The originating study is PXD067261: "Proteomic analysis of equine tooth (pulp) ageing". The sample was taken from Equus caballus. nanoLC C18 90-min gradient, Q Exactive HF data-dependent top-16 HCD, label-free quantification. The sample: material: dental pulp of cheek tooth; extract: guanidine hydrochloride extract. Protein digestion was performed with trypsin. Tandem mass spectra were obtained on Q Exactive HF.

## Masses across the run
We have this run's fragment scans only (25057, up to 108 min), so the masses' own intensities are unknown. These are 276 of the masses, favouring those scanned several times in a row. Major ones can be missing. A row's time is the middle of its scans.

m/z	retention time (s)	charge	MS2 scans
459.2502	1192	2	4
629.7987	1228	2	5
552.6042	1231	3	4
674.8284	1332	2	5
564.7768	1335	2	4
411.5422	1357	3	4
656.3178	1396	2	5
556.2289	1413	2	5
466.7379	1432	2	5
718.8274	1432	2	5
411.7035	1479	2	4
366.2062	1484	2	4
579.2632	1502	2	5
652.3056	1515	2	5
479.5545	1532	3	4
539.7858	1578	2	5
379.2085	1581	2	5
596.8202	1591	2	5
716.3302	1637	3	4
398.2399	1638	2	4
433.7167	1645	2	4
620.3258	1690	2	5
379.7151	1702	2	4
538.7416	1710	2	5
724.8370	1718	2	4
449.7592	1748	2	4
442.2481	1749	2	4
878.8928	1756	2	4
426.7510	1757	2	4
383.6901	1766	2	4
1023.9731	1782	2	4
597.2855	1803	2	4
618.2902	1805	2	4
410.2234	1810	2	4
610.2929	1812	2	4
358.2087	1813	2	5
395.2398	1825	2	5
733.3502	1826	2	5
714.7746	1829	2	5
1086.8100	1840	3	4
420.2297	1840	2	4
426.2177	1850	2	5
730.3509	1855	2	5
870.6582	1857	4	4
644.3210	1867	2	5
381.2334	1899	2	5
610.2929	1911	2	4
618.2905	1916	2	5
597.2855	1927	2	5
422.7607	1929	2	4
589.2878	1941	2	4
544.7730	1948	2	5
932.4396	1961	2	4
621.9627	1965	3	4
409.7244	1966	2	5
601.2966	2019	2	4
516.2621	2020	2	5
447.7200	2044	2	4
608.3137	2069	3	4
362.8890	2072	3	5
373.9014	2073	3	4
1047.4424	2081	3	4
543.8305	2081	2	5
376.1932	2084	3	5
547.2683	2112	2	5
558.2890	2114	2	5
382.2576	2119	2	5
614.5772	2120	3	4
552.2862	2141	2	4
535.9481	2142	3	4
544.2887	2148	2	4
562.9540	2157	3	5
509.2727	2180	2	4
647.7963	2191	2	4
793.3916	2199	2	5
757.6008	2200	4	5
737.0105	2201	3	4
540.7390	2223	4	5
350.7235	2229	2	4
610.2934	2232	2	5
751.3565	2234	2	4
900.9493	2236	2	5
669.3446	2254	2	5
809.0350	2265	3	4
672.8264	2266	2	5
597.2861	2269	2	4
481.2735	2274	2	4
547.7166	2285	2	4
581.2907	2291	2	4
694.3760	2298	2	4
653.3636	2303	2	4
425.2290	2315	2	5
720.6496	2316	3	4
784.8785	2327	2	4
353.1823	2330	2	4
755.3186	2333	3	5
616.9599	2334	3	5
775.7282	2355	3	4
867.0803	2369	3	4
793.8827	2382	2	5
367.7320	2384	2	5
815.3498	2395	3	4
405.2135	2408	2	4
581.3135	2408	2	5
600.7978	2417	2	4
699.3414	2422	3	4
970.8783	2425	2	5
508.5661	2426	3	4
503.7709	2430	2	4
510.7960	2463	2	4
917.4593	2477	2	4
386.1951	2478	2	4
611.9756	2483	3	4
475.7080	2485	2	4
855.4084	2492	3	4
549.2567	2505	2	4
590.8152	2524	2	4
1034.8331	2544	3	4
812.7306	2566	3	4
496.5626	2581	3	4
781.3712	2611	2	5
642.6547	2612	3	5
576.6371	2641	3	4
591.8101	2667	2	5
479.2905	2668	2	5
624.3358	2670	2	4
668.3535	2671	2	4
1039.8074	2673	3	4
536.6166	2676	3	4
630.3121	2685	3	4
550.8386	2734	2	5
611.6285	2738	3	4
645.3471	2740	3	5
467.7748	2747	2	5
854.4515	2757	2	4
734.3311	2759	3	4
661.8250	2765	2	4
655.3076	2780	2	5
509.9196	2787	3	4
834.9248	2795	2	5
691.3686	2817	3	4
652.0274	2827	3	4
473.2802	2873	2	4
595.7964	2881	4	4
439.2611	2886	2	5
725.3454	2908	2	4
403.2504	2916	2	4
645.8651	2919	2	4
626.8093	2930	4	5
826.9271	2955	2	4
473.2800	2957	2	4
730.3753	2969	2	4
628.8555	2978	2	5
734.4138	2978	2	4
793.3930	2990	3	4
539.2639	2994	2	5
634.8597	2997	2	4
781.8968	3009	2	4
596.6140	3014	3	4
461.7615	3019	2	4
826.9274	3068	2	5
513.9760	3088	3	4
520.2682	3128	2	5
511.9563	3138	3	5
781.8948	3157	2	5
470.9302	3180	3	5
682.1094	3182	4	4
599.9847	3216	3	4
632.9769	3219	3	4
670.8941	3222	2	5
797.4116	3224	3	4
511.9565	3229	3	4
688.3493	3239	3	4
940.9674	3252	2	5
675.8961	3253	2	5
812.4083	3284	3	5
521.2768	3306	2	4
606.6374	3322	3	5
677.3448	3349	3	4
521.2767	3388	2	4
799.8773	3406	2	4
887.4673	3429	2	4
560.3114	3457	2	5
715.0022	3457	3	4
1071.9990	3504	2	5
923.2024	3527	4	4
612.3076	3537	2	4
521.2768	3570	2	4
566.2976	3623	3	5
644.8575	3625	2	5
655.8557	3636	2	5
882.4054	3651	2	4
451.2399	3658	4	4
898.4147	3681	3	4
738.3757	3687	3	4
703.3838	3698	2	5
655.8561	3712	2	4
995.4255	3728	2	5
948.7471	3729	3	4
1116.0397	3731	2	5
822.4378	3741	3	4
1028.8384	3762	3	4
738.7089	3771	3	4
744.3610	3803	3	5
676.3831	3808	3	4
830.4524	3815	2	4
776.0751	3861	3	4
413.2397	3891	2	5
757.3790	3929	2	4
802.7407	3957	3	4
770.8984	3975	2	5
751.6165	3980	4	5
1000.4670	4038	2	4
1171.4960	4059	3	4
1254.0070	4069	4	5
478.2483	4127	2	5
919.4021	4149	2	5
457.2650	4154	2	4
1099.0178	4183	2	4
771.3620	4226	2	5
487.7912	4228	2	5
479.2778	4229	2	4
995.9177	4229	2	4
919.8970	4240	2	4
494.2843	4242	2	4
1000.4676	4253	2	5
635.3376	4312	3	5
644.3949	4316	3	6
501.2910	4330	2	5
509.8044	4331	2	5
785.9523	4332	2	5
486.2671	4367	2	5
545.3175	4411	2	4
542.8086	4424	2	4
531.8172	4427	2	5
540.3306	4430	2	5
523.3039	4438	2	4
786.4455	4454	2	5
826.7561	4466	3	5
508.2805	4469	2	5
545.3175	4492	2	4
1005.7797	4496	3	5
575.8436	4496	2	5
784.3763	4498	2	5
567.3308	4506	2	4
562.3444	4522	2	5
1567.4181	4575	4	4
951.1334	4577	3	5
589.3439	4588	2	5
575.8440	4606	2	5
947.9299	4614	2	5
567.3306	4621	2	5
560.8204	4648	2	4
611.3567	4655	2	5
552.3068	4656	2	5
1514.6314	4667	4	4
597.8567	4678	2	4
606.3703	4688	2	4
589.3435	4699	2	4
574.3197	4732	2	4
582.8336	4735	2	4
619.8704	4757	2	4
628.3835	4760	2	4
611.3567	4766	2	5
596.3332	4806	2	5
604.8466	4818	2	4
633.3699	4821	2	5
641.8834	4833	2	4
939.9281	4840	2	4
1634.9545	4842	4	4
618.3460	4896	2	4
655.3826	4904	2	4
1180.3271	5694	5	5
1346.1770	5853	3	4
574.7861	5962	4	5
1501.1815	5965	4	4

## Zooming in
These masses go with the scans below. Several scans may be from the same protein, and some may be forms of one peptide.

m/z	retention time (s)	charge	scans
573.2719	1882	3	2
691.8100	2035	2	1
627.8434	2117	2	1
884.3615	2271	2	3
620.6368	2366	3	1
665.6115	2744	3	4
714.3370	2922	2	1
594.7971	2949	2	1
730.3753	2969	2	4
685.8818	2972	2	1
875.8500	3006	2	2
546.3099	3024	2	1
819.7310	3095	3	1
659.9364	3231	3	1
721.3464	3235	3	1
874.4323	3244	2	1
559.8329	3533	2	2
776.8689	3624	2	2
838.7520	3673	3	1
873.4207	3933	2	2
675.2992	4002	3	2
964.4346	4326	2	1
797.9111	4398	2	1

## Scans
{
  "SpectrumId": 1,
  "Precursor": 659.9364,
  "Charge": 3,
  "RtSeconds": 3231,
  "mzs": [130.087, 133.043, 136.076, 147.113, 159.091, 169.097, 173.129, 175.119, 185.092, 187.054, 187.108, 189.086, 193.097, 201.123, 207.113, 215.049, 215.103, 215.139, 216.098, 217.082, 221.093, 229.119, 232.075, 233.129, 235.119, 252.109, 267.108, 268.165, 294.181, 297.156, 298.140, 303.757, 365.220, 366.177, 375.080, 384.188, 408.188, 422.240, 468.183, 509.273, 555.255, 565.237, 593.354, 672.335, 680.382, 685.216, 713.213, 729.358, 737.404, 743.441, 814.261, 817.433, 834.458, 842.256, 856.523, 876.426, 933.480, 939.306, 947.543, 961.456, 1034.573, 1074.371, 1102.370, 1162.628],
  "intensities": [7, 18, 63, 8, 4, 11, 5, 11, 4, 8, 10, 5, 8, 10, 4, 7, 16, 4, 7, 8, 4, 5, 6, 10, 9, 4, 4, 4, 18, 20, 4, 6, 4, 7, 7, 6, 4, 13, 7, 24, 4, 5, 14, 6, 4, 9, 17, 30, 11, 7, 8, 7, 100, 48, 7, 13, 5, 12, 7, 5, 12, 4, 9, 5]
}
Leading candidate: C[+39.9949]AC[+57.0215]SNHEPYFGYSGAFK
Probability correct: 75%
Identified fragments: 130.087 [y1-NH3+], 133.043 [imm(C(cam))], 136.076 [imm(Y)], 147.113 [y1+], 187.054 [a2+], 193.097 [internal GY-CO], 215.049 [b2+], 216.098 [internal SGA], 221.093 [internal GY], 232.075 [internal AC[+57.0215]], 252.109 [internal NH], 267.108 [internal HE], 294.181 [y2+], 365.220 [y3+], 375.080 [b3+], 422.240 [y4+], 468.183 [internal SNHE], 509.273 [y5+], 672.335 [y6+], 685.216 [a6+], 713.213 [b6+], 729.358 [y7+], 814.261 [a7+], 842.256 [b7+], 876.426 [y8+], 939.306 [b8+], 1074.371 [a9+], 1102.370 [b9+]

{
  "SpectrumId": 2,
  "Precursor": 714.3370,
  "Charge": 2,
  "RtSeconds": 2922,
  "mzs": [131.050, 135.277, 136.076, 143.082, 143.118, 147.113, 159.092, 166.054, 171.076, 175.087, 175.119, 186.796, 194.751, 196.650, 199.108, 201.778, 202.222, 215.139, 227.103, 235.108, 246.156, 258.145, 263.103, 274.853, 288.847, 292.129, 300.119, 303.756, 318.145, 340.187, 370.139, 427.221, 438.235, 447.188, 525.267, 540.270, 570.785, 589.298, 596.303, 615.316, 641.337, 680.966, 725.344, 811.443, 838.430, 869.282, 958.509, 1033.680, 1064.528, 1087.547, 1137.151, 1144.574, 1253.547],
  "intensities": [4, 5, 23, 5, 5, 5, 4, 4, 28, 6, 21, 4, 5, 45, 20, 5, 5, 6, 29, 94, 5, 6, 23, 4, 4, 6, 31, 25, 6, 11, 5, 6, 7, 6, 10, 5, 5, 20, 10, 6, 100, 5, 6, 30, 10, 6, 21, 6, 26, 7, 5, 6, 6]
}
Leading candidate: DFTPELQ[+0.9840]ASYQK
Probability correct: 99%
Identified fragments: 136.076 [imm(Y)], 147.113 [y1+], 235.108 [a2+], 258.145 [y2-NH3+], 263.103 [b2+], 340.187 [internal PEL], 438.235 [y3+], 525.267 [y4+], 540.270 [internal PELQ[+0.9840]A], 596.303 [y5+], 725.344 [y6+], 838.430 [y7+], 1064.528 [y9+]

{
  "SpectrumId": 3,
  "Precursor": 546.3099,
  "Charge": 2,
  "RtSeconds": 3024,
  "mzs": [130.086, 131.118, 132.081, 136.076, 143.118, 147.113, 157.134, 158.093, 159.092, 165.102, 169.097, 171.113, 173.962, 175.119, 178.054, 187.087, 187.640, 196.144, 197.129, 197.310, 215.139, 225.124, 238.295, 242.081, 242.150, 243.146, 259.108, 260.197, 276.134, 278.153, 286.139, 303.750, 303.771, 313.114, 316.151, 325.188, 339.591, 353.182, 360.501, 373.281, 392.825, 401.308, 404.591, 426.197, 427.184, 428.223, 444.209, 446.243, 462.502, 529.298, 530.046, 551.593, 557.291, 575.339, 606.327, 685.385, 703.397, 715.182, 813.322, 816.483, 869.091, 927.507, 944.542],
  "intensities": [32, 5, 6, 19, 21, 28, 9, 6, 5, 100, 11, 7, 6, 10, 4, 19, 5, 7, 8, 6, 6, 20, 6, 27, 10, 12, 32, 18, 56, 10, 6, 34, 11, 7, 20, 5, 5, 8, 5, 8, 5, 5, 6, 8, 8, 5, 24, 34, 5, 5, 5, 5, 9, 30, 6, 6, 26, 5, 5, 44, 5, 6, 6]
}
Leading candidate: FQLQSDLLK
Probability correct: 99%
Identified fragments: 130.086 [y1-NH3+], 147.113 [y1+], 259.108 [b2-NH3+], 260.197 [y2+], 276.134 [b2+], 316.151 [internal SDL], 373.281 [y3+], 444.209 [internal LQSD], 575.339 [y5+], 685.385 [y6-H2O+], 703.397 [y6+], 816.483 [y7+], 944.542 [y8+]

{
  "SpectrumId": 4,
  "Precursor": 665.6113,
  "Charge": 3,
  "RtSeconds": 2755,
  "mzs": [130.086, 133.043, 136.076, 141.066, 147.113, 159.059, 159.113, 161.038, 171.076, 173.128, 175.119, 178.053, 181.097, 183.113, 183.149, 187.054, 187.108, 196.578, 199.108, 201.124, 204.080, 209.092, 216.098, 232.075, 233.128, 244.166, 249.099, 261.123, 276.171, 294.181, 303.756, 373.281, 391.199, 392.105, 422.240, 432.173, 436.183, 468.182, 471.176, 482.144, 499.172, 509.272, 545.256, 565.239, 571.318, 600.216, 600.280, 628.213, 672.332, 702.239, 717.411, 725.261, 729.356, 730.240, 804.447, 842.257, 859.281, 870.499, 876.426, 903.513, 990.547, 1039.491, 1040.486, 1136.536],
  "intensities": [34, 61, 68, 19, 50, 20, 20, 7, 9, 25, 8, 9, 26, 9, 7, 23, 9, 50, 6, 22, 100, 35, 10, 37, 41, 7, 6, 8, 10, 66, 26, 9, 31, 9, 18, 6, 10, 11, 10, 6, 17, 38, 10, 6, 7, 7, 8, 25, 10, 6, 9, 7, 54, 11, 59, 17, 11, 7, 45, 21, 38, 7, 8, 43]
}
Leading candidate: C[+57.0215]AC[+57.0215]SNHEPYFGYSGAFK
Probability correct: 99%
Identified fragments: 130.086 [y1-NH3+], 133.043 [a1+], 136.076 [imm(Y)], 147.113 [y1+], 183.113 [y3++], 204.080 [a2+], 216.098 [internal SGA], 232.075 [b2+], 233.128 [internal PY-CO], 261.123 [internal PY], 276.171 [y2-H2O+], 294.181 [y2+], 392.105 [b3+], 422.240 [y4+], 468.182 [internal SNHE], 499.172 [internal C[+57.0215]SNH], 509.272 [y5+], 672.332 [y6+], 729.356 [y7+], 730.240 [b6+], 842.257 [b7-NH3+], 859.281 [b7+], 876.426 [y8+], 1039.491 [y9+], 1040.486 [y9+ M+1], 1136.536 [y10+]

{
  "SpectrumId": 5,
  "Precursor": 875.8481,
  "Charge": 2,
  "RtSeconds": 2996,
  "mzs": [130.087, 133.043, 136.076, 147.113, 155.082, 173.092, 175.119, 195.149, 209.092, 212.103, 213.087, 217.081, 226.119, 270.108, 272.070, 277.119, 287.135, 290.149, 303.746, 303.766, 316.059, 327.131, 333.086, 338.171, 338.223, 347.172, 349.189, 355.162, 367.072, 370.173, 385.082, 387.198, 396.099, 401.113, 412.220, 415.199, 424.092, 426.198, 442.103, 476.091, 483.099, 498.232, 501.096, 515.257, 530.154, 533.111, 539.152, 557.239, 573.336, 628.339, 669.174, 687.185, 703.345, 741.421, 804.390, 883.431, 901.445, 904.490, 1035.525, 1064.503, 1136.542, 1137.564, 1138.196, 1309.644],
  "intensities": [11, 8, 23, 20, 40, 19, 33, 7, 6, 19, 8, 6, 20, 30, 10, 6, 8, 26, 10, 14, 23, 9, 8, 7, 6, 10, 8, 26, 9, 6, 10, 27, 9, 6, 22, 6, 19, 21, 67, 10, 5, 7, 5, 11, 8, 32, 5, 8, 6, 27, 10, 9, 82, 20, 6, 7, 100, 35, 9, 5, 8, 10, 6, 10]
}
Leading candidate: C[+39.9949]GDC[+57.0215]GPGYPTPQEAMK
Probability correct: 70%
Identified fragments: 130.087 [y1-NH3+], 133.043 [imm(C(cam))], 136.076 [imm(Y)], 147.113 [y1+], 212.103 [internal GPG], 316.059 [b3+], 333.086 [internal GDC[+57.0215]], 349.189 [y3+], 355.162 [internal PQE], 415.199 [internal PGYP], 426.198 [internal PQEA], 476.091 [b4+], 533.111 [b5+], 557.239 [internal PQEAM], 669.174 [b7-H2O+], 687.185 [b7+], 703.345 [y6+], 804.390 [y7+], 883.431 [y8-H2O+], 901.445 [y8+], 1064.503 [y9+]

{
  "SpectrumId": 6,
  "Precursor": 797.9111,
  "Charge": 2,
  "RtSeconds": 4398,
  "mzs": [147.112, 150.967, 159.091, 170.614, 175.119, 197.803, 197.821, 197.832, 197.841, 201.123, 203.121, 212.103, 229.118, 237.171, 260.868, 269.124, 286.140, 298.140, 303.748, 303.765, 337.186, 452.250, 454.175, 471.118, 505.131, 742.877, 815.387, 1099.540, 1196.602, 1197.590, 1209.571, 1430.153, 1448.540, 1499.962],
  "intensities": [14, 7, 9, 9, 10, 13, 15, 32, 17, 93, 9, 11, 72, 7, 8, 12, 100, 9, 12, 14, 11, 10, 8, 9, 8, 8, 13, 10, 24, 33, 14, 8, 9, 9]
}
Leading candidate: DIGLPNGLTFDAFSK
Probability correct: 99%
Identified fragments: 147.112 [y1+], 201.123 [a2+], 212.103 [internal PN], 229.118 [b2+], 269.124 [internal PNG], 286.140 [b3+], 452.250 [y4+], 815.387 [y7+], 1099.540 [y10+], 1196.602 [y11+]

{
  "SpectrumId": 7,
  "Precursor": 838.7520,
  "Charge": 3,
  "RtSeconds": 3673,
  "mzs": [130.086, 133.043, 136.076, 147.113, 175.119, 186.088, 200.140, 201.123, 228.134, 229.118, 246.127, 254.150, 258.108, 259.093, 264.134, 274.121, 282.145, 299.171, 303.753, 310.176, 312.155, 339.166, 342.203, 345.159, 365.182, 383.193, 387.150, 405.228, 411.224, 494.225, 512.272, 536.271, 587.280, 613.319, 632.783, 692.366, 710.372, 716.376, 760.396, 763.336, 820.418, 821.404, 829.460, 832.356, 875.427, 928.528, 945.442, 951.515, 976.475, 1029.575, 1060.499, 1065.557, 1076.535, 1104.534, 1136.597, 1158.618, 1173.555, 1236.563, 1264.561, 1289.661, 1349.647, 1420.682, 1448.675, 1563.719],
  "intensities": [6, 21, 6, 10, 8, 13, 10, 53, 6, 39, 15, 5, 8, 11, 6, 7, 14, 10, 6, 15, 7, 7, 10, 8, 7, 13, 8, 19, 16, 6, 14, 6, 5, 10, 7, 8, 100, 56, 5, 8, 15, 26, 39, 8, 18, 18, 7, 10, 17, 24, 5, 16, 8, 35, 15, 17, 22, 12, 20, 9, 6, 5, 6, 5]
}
Leading candidate: DLLFRDDTQC[+57.0215]LANLQPTTTYK at M+1
Probability correct: 90%
Identified fragments: 130.086 [y1-NH3+], 133.043 [imm(C(cam))], 136.076 [imm(Y)], 147.113 [y1+], 186.088 [internal AN], 200.140 [internal NL-CO], 201.123 [a2+], 228.134 [internal NL], 229.118 [b2+], 246.127 [internal C[+57.0215]L-CO], 274.121 [internal C[+57.0215]L], 299.171 [internal LAN], 310.176 [y2+], 342.203 [b3+], 345.159 [internal C[+57.0215]LA], 411.224 [y3+], 512.272 [y4+], 613.319 [y5+], 632.783 [b10++], 692.366 [y6-H2O+], 710.372 [y6+], 760.396 [b6+], 820.418 [y7-H2O+], 821.404 [y7-NH3+], 875.427 [b7+], 951.515 [y8+], 976.475 [b8+], 1065.557 [y9+], 1076.535 [a9+], 1104.534 [b9+], 1136.597 [y10+], 1236.563 [a10+], 1264.561 [b10+], 1420.682 [a12+], 1448.675 [b12+]
Another precursor seems to contribute: GAEEMETVIPVDVMR, charge 2, m/z 838.41; its peaks: 175.119 [y1+], 258.108 [b3+], 387.150 [b4+], 405.228 [y3+], 716.376 [y6+], 829.460 [y7+], 928.528 [y8+], 1029.575 [y9+], 1158.618 [y10+], 1289.661 [y11+]

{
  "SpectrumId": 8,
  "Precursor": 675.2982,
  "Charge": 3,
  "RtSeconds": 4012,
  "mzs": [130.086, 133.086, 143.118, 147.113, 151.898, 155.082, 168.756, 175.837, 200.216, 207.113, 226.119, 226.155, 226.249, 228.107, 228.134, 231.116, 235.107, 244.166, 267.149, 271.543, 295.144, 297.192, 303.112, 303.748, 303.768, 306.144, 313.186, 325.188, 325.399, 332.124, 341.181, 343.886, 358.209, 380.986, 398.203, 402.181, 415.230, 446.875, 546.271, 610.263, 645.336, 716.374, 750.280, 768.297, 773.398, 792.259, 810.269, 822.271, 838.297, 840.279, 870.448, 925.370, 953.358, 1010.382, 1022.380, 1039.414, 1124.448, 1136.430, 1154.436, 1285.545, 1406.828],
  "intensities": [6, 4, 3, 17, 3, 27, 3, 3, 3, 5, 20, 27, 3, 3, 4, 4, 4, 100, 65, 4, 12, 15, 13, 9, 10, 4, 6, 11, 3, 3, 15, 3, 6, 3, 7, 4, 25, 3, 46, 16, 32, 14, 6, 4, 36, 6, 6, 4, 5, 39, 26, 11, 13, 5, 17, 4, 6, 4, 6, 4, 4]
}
Leading candidate: FFDSFGDLSNPGAVMGNPK with an aluminium ion in place of three protons (+23.958 Da) (unlocalised)
Probability correct: 90%
Identified fragments: 130.086 [y1-NH3+], 147.113 [y1+], 155.082 [internal PG], 207.113 [internal SF-CO], 226.119 [internal PGA], 226.155 [y2-H2O+], 228.134 [internal GAV], 231.116 [internal VM], 235.107 [internal SF], 244.166 [y2+], 267.149 [a2+], 295.144 [b2+], 303.112 [internal MGN], 325.188 [internal PGAV], 341.181 [y3-NH3+], 358.209 [y3+], 398.203 [y4-NH3+], 402.181 [internal VMGN], 415.230 [y4+], 546.271 [y5+], 645.336 [y6+], 716.374 [y7+], 773.398 [y8+], 822.271 [b7-H2O+], 840.279 [b7+], 870.448 [y9+], 925.370 [a8+], 953.358 [b8+], 1022.380 [b9-H2O+], 1136.430 [b10-H2O+], 1154.436 [b10+]

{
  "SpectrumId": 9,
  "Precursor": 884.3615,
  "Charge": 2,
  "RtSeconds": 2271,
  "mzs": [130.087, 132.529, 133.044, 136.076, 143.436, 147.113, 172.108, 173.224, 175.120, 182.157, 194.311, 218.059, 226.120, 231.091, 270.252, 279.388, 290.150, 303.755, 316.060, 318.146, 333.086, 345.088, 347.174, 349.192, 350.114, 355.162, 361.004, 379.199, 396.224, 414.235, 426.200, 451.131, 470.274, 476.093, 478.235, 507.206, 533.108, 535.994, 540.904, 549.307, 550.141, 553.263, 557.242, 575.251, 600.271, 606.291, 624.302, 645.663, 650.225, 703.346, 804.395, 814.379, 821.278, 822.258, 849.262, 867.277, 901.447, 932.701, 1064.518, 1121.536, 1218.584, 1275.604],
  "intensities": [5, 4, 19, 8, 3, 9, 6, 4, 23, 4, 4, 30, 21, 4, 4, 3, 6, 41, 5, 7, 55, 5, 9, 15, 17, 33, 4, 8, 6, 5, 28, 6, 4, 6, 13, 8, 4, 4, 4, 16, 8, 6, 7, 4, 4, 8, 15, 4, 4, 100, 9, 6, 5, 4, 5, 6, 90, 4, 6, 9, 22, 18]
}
Leading candidate: C[+57.0215]GDC[+57.0215]GPGYPTPQEAMK
Probability correct: 99%
Identified fragments: 130.087 [y1-NH3+], 133.044 [a1+], 136.076 [imm(Y)], 147.113 [y1+], 218.059 [b2+], 226.120 [internal PQ], 318.146 [internal PGY], 333.086 [b3+], 349.192 [y3+], 355.162 [internal PQE], 426.200 [internal PQEA], 478.235 [y4+], 550.141 [b5+], 553.263 [internal PTPQE], 557.242 [internal PQEAM], 606.291 [y5+], 624.302 [internal PTPQEA], 703.346 [y6+], 804.395 [y7+], 849.262 [b8-H2O+], 867.277 [b8+], 901.447 [y8+], 1064.518 [y9+], 1121.536 [y10+], 1218.584 [y11+], 1275.604 [y12+]

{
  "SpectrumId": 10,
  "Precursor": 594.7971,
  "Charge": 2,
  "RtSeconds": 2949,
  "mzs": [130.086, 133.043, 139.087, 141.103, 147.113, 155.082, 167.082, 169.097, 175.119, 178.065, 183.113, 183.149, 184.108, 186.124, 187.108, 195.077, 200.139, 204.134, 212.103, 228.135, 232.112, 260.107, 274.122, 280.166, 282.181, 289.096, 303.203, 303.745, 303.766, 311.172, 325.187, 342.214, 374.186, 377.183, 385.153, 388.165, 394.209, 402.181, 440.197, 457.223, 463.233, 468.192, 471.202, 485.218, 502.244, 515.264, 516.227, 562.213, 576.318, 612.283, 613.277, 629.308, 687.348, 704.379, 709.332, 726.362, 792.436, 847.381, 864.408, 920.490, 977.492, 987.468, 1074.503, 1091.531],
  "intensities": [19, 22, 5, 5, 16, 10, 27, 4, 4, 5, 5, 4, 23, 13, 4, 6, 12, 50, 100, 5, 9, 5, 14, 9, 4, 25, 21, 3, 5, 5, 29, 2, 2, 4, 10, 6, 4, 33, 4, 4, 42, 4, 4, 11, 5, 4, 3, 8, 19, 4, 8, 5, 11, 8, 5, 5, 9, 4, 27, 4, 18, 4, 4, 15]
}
Leading candidate: PNLC[+57.0215]QLC[+57.0215]VGK
Probability correct: 99%
Identified fragments: 130.086 [y1-NH3+], 133.043 [imm(C(cam))], 147.113 [y1+], 184.108 [a2+], 186.124 [y2-H2O+], 187.108 [y2-NH3+], 195.077 [b2-NH3+], 200.139 [internal NL-CO], 204.134 [y2+], 212.103 [b2+], 228.135 [internal NL], 232.112 [internal C[+57.0215]V-CO], 260.107 [internal C[+57.0215]V], 274.122 [internal LC[+57.0215]], 289.096 [internal C[+57.0215]Q], 303.203 [y3+], 325.187 [b3+], 388.165 [internal NLC[+57.0215]], 402.181 [internal LC[+57.0215]Q], 457.223 [a4+], 463.233 [y4+], 468.192 [b4-NH3+], 485.218 [b4+], 515.264 [internal LC[+57.0215]QL], 516.227 [internal NLC[+57.0215]Q], 562.213 [internal C[+57.0215]QLC[+57.0215]], 576.318 [y5+], 613.277 [b5+], 687.348 [y6-NH3+], 704.379 [y6+], 709.332 [b6-NH3+], 726.362 [b6+], 847.381 [y7-NH3+], 864.408 [y7+], 977.492 [y8+], 1074.503 [y9-NH3+], 1091.531 [y9+]

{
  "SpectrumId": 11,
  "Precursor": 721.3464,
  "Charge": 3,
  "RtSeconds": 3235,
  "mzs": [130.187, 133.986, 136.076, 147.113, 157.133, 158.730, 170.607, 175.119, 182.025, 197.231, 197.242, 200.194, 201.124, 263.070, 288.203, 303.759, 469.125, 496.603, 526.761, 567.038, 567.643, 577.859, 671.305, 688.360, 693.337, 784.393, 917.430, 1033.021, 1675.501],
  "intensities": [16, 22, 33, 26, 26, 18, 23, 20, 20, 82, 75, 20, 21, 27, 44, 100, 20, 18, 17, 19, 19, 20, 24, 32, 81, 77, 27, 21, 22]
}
Leading candidate: DQREAALVDM[+15.9949]VNDGVEDLR at M+1
Probability correct: 90%
Identified fragments: 175.119 [y1+], 288.203 [y2+], 671.305 [b6+], 688.360 [y6+], 784.393 [b7+], 917.430 [y8+]

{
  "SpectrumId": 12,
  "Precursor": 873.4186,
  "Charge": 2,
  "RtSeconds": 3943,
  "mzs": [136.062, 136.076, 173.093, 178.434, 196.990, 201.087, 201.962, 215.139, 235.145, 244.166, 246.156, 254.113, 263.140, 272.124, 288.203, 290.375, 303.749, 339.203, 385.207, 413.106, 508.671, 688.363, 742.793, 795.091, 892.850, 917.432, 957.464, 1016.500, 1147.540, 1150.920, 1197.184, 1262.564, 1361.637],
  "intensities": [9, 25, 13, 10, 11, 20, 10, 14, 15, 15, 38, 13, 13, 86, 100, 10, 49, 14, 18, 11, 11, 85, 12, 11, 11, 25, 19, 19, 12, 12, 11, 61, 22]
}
Leading candidate: EAALVDMVNDGVEDLR
Probability correct: 90%
Identified fragments: 173.093 [a2+], 201.087 [b2+], 254.113 [b3-H2O+], 272.124 [b3+], 288.203 [y2+], 385.207 [b4+], 688.363 [y6+], 917.432 [y8+], 1016.500 [y9+], 1147.540 [y10+], 1262.564 [y11+], 1361.637 [y12+]

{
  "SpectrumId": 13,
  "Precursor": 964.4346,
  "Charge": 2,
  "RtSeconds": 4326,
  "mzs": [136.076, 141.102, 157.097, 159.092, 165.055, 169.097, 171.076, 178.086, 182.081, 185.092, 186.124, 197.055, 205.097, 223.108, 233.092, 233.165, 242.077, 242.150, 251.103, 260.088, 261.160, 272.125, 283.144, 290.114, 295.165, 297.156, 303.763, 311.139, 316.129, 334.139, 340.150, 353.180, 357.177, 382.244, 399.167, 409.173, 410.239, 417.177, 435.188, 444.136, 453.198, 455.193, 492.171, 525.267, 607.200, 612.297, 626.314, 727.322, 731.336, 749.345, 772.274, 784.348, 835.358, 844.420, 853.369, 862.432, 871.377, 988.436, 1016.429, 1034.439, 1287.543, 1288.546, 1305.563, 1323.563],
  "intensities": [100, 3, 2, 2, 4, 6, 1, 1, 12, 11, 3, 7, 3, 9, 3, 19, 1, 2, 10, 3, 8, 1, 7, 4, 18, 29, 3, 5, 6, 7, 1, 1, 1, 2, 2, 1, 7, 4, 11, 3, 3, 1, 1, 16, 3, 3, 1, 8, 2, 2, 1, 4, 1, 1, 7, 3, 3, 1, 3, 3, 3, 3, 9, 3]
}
Leading candidate: YSTTPAQLDSDGSYFLY
Probability correct: 90%
Identified fragments: 136.076 [imm(Y)], 141.102 [internal PA-CO], 169.097 [internal PA], 182.081 [y1+], 223.108 [a2+], 233.092 [b2-H2O+], 233.165 [internal FL-CO], 242.077 [internal SDG-H2O], 242.150 [internal QL], 251.103 [b2+], 260.088 [internal SDG], 261.160 [internal FL], 283.144 [internal YF-CO], 295.165 [y2+], 297.156 [internal PAQ], 311.139 [internal YF], 334.139 [b3-H2O+], 357.177 [internal QLD], 410.239 [internal PAQL], 435.188 [b4-H2O+], 453.198 [b4+], 455.193 [internal GSYF], 525.267 [internal PAQLD], 612.297 [internal PAQLDS], 731.336 [b7-H2O+], 749.345 [b7+], 844.420 [b8-H2O+], 862.432 [b8+], 1305.563 [b13-H2O+], 1323.563 [b13+]

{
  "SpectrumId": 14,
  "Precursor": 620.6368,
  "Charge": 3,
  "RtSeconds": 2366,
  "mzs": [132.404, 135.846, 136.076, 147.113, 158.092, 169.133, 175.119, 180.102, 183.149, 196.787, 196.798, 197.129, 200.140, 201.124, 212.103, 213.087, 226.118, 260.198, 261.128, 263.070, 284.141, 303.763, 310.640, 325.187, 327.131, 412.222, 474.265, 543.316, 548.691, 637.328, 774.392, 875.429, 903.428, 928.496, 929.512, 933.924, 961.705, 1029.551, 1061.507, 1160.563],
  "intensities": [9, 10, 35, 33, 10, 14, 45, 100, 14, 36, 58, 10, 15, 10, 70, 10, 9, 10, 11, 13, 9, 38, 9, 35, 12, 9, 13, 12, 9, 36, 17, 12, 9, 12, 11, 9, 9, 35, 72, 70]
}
Leading candidate: IM[+15.9949]DPNIVGTEHYEVAR
Probability correct: 99%
Identified fragments: 136.076 [imm(Y)], 158.092 [y1-NH3+], 175.119 [y1+], 197.129 [b2-CH4SO+], 261.128 [b2+], 325.187 [internal PNI], 327.131 [internal DPN], 474.265 [y4+], 637.328 [y5+], 774.392 [y6+], 903.428 [y7+], 1061.507 [y9+], 1160.563 [y10+]

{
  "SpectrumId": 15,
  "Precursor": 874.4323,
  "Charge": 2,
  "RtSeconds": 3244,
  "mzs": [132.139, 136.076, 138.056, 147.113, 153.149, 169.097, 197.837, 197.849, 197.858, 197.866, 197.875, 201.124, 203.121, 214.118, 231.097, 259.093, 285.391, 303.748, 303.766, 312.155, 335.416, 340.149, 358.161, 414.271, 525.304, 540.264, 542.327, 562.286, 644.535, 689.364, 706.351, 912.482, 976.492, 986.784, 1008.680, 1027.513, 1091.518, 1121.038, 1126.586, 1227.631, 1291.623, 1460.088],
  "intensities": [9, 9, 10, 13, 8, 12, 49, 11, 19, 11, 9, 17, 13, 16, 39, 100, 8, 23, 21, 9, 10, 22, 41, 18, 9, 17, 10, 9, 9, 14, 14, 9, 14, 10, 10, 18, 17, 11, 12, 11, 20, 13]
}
Leading candidate: EEVVTVDTWM[+15.9949]QGPLK
Probability correct: 99%
Identified fragments: 147.113 [y1+], 201.124 [internal VT], 231.097 [a2+], 259.093 [b2+], 340.149 [b3-H2O+], 358.161 [b3+], 414.271 [y4+], 525.304 [y5-NH3+], 540.264 [b5-H2O+], 542.327 [y5+], 689.364 [y6+], 976.492 [y8+], 1091.518 [y9+], 1126.586 [y10-CH4SO+], 1227.631 [y11-CH4SO+], 1291.623 [y11+]

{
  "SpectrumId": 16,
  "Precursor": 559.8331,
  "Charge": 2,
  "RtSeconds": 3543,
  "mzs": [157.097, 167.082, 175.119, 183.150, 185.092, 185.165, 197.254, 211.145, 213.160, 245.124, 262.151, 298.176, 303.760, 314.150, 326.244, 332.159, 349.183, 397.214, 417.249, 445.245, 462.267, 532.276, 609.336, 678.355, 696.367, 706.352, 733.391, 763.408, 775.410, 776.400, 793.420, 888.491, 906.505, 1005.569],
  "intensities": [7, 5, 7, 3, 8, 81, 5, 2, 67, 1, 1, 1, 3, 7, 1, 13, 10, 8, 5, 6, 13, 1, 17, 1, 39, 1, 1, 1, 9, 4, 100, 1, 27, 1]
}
Leading candidate: LVLPSFISSR
Probability correct: 99%
Identified fragments: 157.097 [internal PS-CO], 167.082 [internal PS-H2O], 175.119 [y1+], 183.150 [internal LP-CO], 185.092 [internal PS], 185.165 [a2+], 211.145 [internal LP], 213.160 [b2+], 245.124 [y2-NH3+], 262.151 [y2+], 298.176 [internal LPS], 326.244 [b3+], 332.159 [y3-NH3+], 349.183 [y3+], 397.214 [y7++], 445.245 [y4-NH3+], 462.267 [y4+], 532.276 [internal PSFIS], 609.336 [y5+], 678.355 [y6-H2O+], 696.367 [y6+], 775.410 [y7-H2O+], 776.400 [y7-NH3+], 793.420 [y7+], 888.491 [y8-H2O+], 906.505 [y8+], 1005.569 [y9+]

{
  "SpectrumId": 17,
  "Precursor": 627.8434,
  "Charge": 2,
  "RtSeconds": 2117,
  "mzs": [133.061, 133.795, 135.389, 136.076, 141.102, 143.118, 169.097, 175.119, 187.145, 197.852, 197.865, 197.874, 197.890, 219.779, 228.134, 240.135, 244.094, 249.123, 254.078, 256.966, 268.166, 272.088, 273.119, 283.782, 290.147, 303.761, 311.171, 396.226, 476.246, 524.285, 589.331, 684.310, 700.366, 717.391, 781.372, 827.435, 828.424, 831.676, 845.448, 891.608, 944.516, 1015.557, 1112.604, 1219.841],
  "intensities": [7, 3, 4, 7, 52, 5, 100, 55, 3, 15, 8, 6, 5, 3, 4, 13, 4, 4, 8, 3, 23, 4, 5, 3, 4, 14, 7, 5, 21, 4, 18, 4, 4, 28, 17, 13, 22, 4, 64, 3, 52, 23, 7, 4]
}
Leading candidate: AAPAVQQLSVDR
Probability correct: 99%
Identified fragments: 141.102 [internal AP-CO], 169.097 [internal AP], 175.119 [y1+], 228.134 [internal VQ], 240.135 [b3+], 268.166 [internal PAV], 273.119 [y2-NH3+], 290.147 [y2+], 311.171 [b4+], 396.226 [internal PAVQ], 476.246 [y4+], 524.285 [internal PAVQQ], 589.331 [y5+], 700.366 [y6-NH3+], 717.391 [y6+], 827.435 [y7-H2O+], 828.424 [y7-NH3+], 845.448 [y7+], 944.516 [y8+], 1015.557 [y9+], 1112.604 [y10+]

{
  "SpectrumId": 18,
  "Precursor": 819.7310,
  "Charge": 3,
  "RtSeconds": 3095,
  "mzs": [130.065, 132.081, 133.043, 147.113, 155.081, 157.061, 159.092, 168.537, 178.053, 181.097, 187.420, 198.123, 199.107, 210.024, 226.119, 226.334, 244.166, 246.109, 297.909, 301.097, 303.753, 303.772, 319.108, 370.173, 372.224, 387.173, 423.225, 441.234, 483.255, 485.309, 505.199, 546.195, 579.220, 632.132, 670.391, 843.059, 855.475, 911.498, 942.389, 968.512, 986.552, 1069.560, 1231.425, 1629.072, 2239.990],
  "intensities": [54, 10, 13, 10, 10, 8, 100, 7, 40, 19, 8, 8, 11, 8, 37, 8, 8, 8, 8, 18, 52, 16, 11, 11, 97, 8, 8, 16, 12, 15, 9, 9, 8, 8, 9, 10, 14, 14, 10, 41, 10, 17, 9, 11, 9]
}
Leading candidate: C[+57.0215]SATGSPTPTLEWTGGPSGQLPQK
Probability correct: 90%
Identified fragments: 133.043 [a1+], 147.113 [y1+], 155.081 [internal GP], 159.092 [imm(W)], 181.097 [internal PT-H2O], 198.123 [internal PQ-CO], 199.107 [internal PT], 226.119 [internal PQ], 246.109 [internal TGS], 301.097 [b3-H2O+], 319.108 [b3+], 370.173 [internal PSGQ], 372.224 [y3+], 441.234 [internal PTLE], 483.255 [internal PSGQL], 485.309 [y4+], 546.195 [b6-H2O+], 670.391 [y6+], 911.498 [y9+], 942.389 [b10-H2O+], 968.512 [y10+], 1069.560 [y11+]

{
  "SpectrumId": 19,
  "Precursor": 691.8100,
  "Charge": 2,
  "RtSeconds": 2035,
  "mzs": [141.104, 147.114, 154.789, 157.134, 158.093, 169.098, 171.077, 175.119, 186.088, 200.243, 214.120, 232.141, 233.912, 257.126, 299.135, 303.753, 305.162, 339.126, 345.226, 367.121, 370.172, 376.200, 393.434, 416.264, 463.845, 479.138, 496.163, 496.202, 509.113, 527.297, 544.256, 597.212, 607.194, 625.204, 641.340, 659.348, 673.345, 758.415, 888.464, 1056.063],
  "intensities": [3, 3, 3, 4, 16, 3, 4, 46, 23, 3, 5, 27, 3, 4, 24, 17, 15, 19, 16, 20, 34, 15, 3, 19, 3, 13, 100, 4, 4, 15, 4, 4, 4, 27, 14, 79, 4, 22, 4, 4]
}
Leading candidate: VNEEEVGGEALGR with an aluminium ion in place of three protons (+23.958 Da); the site is not settled
Probability correct: 90%
Identified fragments: 158.093 [y1-NH3+], 175.119 [y1+], 214.120 [b2+], 232.141 [y2+], 339.126 [a3+], 345.226 [y3+], 367.121 [b3+], 416.264 [y4+], 479.138 [b4-NH3+], 496.163 [b4+], 527.297 [y5-H2O+], 597.212 [a5+], 607.194 [b5-H2O+], 625.204 [b5+], 641.340 [y7-H2O+], 659.348 [y7+], 758.415 [y8+]

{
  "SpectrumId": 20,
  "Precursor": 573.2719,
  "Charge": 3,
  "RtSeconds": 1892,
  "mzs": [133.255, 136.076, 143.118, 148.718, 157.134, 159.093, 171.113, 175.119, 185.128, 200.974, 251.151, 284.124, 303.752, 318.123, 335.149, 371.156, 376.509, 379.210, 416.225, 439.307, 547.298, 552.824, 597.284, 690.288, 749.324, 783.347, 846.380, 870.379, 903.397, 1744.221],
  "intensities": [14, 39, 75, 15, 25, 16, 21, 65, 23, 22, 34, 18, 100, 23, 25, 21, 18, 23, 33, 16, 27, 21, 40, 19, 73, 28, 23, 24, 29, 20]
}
Leading candidate: LHQVSPADSGEYVC[+57.0215]R
Probability correct: 99%
Identified fragments: 136.076 [imm(Y)], 175.119 [y1+], 251.151 [b2+], 284.124 [internal PAD], 318.123 [y2-NH3+], 335.149 [y2+], 371.156 [internal SPAD], 379.210 [b3+], 547.298 [b5-H2O+], 597.284 [y4+], 783.347 [y6+], 870.379 [y7+]

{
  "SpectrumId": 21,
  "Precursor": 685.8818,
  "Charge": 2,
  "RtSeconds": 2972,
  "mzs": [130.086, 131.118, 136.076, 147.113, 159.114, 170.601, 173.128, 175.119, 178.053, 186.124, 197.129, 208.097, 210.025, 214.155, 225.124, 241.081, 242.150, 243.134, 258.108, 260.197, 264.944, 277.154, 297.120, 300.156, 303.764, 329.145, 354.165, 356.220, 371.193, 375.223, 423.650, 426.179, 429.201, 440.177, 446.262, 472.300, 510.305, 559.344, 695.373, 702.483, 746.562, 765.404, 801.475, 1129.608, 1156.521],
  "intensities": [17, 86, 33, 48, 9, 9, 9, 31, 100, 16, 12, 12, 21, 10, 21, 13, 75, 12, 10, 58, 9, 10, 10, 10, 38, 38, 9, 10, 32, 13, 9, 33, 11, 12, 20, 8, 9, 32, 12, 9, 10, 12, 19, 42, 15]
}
Leading candidate: LQEAQLELADIK
Probability correct: 99%
Identified fragments: 130.086 [y1-NH3+], 147.113 [y1+], 214.155 [a2+], 225.124 [b2-NH3+], 242.150 [b2+], 260.197 [y2+], 300.156 [internal LAD], 329.145 [internal QEA], 354.165 [b3-NH3+], 356.220 [internal LEL], 371.193 [b3+], 375.223 [y3+], 429.201 [internal ELAD], 446.262 [y4+], 559.344 [y5+], 801.475 [y7+], 1129.608 [y10+]

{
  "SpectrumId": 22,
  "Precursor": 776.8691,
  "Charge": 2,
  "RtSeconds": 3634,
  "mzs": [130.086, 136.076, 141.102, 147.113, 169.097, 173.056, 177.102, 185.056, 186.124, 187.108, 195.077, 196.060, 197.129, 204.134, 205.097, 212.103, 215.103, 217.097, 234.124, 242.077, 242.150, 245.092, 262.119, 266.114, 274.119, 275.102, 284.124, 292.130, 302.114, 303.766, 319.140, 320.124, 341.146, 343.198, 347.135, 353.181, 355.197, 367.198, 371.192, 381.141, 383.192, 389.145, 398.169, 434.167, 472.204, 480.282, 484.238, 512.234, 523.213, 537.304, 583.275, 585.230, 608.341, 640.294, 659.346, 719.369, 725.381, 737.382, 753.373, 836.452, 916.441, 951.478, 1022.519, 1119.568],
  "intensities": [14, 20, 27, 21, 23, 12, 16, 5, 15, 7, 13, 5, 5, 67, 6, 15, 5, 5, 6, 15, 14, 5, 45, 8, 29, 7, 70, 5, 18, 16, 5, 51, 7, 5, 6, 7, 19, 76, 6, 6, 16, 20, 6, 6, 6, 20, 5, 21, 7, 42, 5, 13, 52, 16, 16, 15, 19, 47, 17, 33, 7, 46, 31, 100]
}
Leading candidate: DGFNPADVEAGLYGK
Probability correct: 99%
Identified fragments: 130.086 [y1-NH3+], 136.076 [imm(Y)], 141.102 [internal PA-CO], 147.113 [y1+], 169.097 [internal PA], 173.056 [b2+], 177.102 [internal GF-CO], 186.124 [y2-H2O+], 187.108 [y2-NH3+], 204.134 [y2+], 205.097 [internal GF], 212.103 [internal NP], 215.103 [internal DV], 234.124 [internal FN-CO], 242.150 [internal AGL], 262.119 [internal FN], 284.124 [internal PAD], 292.130 [a3+], 302.114 [b3-H2O+], 319.140 [internal GFN], 320.124 [b3+], 367.198 [y3+], 371.192 [internal EAGL], 383.192 [internal PADV], 398.169 [internal NPAD], 434.167 [b4+], 480.282 [y4+], 512.234 [internal PADVE], 537.304 [y5+], 583.275 [internal PADVEA], 585.230 [b6-NH3+], 608.341 [y6+], 719.369 [y7-H2O+], 737.382 [y7+], 836.452 [y8+], 951.478 [y9+], 1022.519 [y10+], 1119.568 [y11+]

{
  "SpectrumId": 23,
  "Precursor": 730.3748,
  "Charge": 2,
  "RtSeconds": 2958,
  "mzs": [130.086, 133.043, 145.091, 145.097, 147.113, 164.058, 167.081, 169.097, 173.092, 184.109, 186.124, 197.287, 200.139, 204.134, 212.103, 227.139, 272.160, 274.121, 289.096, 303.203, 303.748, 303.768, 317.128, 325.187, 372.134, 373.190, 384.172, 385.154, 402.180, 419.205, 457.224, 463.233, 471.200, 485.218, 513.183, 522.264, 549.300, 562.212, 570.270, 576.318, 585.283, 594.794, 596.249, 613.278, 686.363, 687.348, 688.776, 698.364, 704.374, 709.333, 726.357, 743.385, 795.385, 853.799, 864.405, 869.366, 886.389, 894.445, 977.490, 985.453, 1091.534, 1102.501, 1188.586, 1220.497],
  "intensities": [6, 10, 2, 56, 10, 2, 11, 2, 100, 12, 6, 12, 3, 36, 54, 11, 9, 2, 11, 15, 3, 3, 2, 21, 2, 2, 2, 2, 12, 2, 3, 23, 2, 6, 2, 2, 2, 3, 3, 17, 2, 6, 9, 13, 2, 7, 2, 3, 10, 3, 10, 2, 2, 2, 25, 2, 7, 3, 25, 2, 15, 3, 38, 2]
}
Relative to scan 10, this peptide measures about 271.16 Da heavier. Shared peaks include scan 10's y2+, y3+, y4+, y5+, y6+, y7+, y8+ and y9+.
Leading candidate: TAVPNLC[+57.0215]QLC[+57.0215]VGK
Probability correct: 99%
Identified fragments: 130.086 [y1-NH3+], 133.043 [imm(C(cam))], 145.097 [a2+], 147.113 [y1+], 173.092 [b2+], 184.109 [internal PN-CO], 186.124 [y2-H2O+], 204.134 [y2+], 212.103 [internal PN], 272.160 [b3+], 274.121 [internal LC[+57.0215]], 289.096 [internal C[+57.0215]Q], 303.203 [y3+], 317.128 [internal C[+57.0215]VG], 325.187 [internal PNL], 373.190 [internal LC[+57.0215]V], 402.180 [internal LC[+57.0215]Q], 463.233 [y4+], 485.218 [internal PNLC[+57.0215]], 562.212 [internal C[+57.0215]QLC[+57.0215]], 576.318 [y5+], 594.794 [y10++], 613.278 [internal PNLC[+57.0215]Q], 687.348 [y6-NH3+], 704.374 [y6+], 726.357 [internal PNLC[+57.0215]QL], 864.405 [y7+], 977.490 [y8+], 1091.534 [y9+], 1188.586 [y10+]

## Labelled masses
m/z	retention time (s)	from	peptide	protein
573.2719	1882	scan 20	LHQVSPADSGEYVC[+57.0215]R	HSPG2
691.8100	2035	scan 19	VNEEEVGGEALGR with an aluminium ion in place of three protons (+23.958 Da); the site is not settled	HBB (or a close relative)
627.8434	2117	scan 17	AAPAVQQLSVDR	NID2
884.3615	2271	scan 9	C[+57.0215]GDC[+57.0215]GPGYPTPQEAMK	SELENBP1
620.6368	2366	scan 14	IM[+15.9949]DPNIVGTEHYEVAR	ATP5F1B
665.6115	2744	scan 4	C[+57.0215]AC[+57.0215]SNHEPYFGYSGAFK	TF
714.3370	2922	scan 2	DFTPELQ[+0.9840]ASYQK	HBB (or a close relative)
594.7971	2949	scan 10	PNLC[+57.0215]QLC[+57.0215]VGK	TF
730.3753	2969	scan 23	TAVPNLC[+57.0215]QLC[+57.0215]VGK	TF
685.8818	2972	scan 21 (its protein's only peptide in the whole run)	LQEAQLELADIK	PPP1R12B (rests on one peptide)
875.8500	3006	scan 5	C[+39.9949]GDC[+57.0215]GPGYPTPQEAMK (uncertain)	SELENBP1, if the peptide is right
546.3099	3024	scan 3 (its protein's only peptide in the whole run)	FQLQSDLLK	GALM (rests on one peptide)
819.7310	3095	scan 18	C[+57.0215]SATGSPTPTLEWTGGPSGQLPQK	HSPG2
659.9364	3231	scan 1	C[+39.9949]AC[+57.0215]SNHEPYFGYSGAFK (uncertain)	TF, if the peptide is right
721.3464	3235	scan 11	DQREAALVDM[+15.9949]VNDGVEDLR at M+1	Glutathione S-transferase (A0A9L0RPC4)
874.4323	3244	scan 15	EEVVTVDTWM[+15.9949]QGPLK	a variant or close relative of Glutathione S-transferase (A0A9L0RPC4)
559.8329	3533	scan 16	LVLPSFISSR	SELENBP1
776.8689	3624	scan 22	DGFNPADVEAGLYGK	SELENBP1
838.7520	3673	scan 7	DLLFRDDTQC[+57.0215]LANLQPTTTYK at M+1	TF
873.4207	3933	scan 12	EAALVDMVNDGVEDLR	Glutathione S-transferase (A0A9L0RPC4)
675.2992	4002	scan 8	FFDSFGDLSNPGAVMGNPK, carrying an aluminium ion in place of three protons (+23.958 Da) at an undetermined site	HBB (or a close relative)
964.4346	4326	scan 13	YSTTPAQLDSDGSYFLY	IGHM
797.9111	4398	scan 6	DIGLPNGLTFDAFSK	NID2

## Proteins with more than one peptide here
- Scans 2, 8 and 19: 3 peptides of Hemoglobin subunit beta (HBB, P02062). These scans cover residues 18-30, 41-59 and 121-132 of its 146 residues.
- Scans 4, 7, 10 and 23: 4 peptides of Serotransferrin (TF, P27425). These scans cover residues 181-193, 198-214 and 655-675 of its 706 residues. Scan 1 may belong here too.
- Scans 6 and 17: 2 peptides of Nidogen 2 (NID2, F6VYL1). These scans cover residues 732-743 and 1285-1299 of its 1388 residues.
- Scans 9, 16 and 22: 3 peptides of Methanethiol oxidase (SELENBP1, A0A5F5PKV5). These scans cover residues 31-46, 120-129 and 238-252 of its 498 residues. Scan 5 may belong here too.
- Scans 11, 12 and 15: 3 peptides of Glutathione S-transferase (LOC100053249, A0A9L0RPC4) or of its close relatives.
- Scans 18 and 20: 2 peptides of Basement membrane-specific heparan sulfate proteoglycan core protein (HSPG2, F7C0I7). These scans cover residues 1887-1910 and 2211-2225 of its 4423 residues.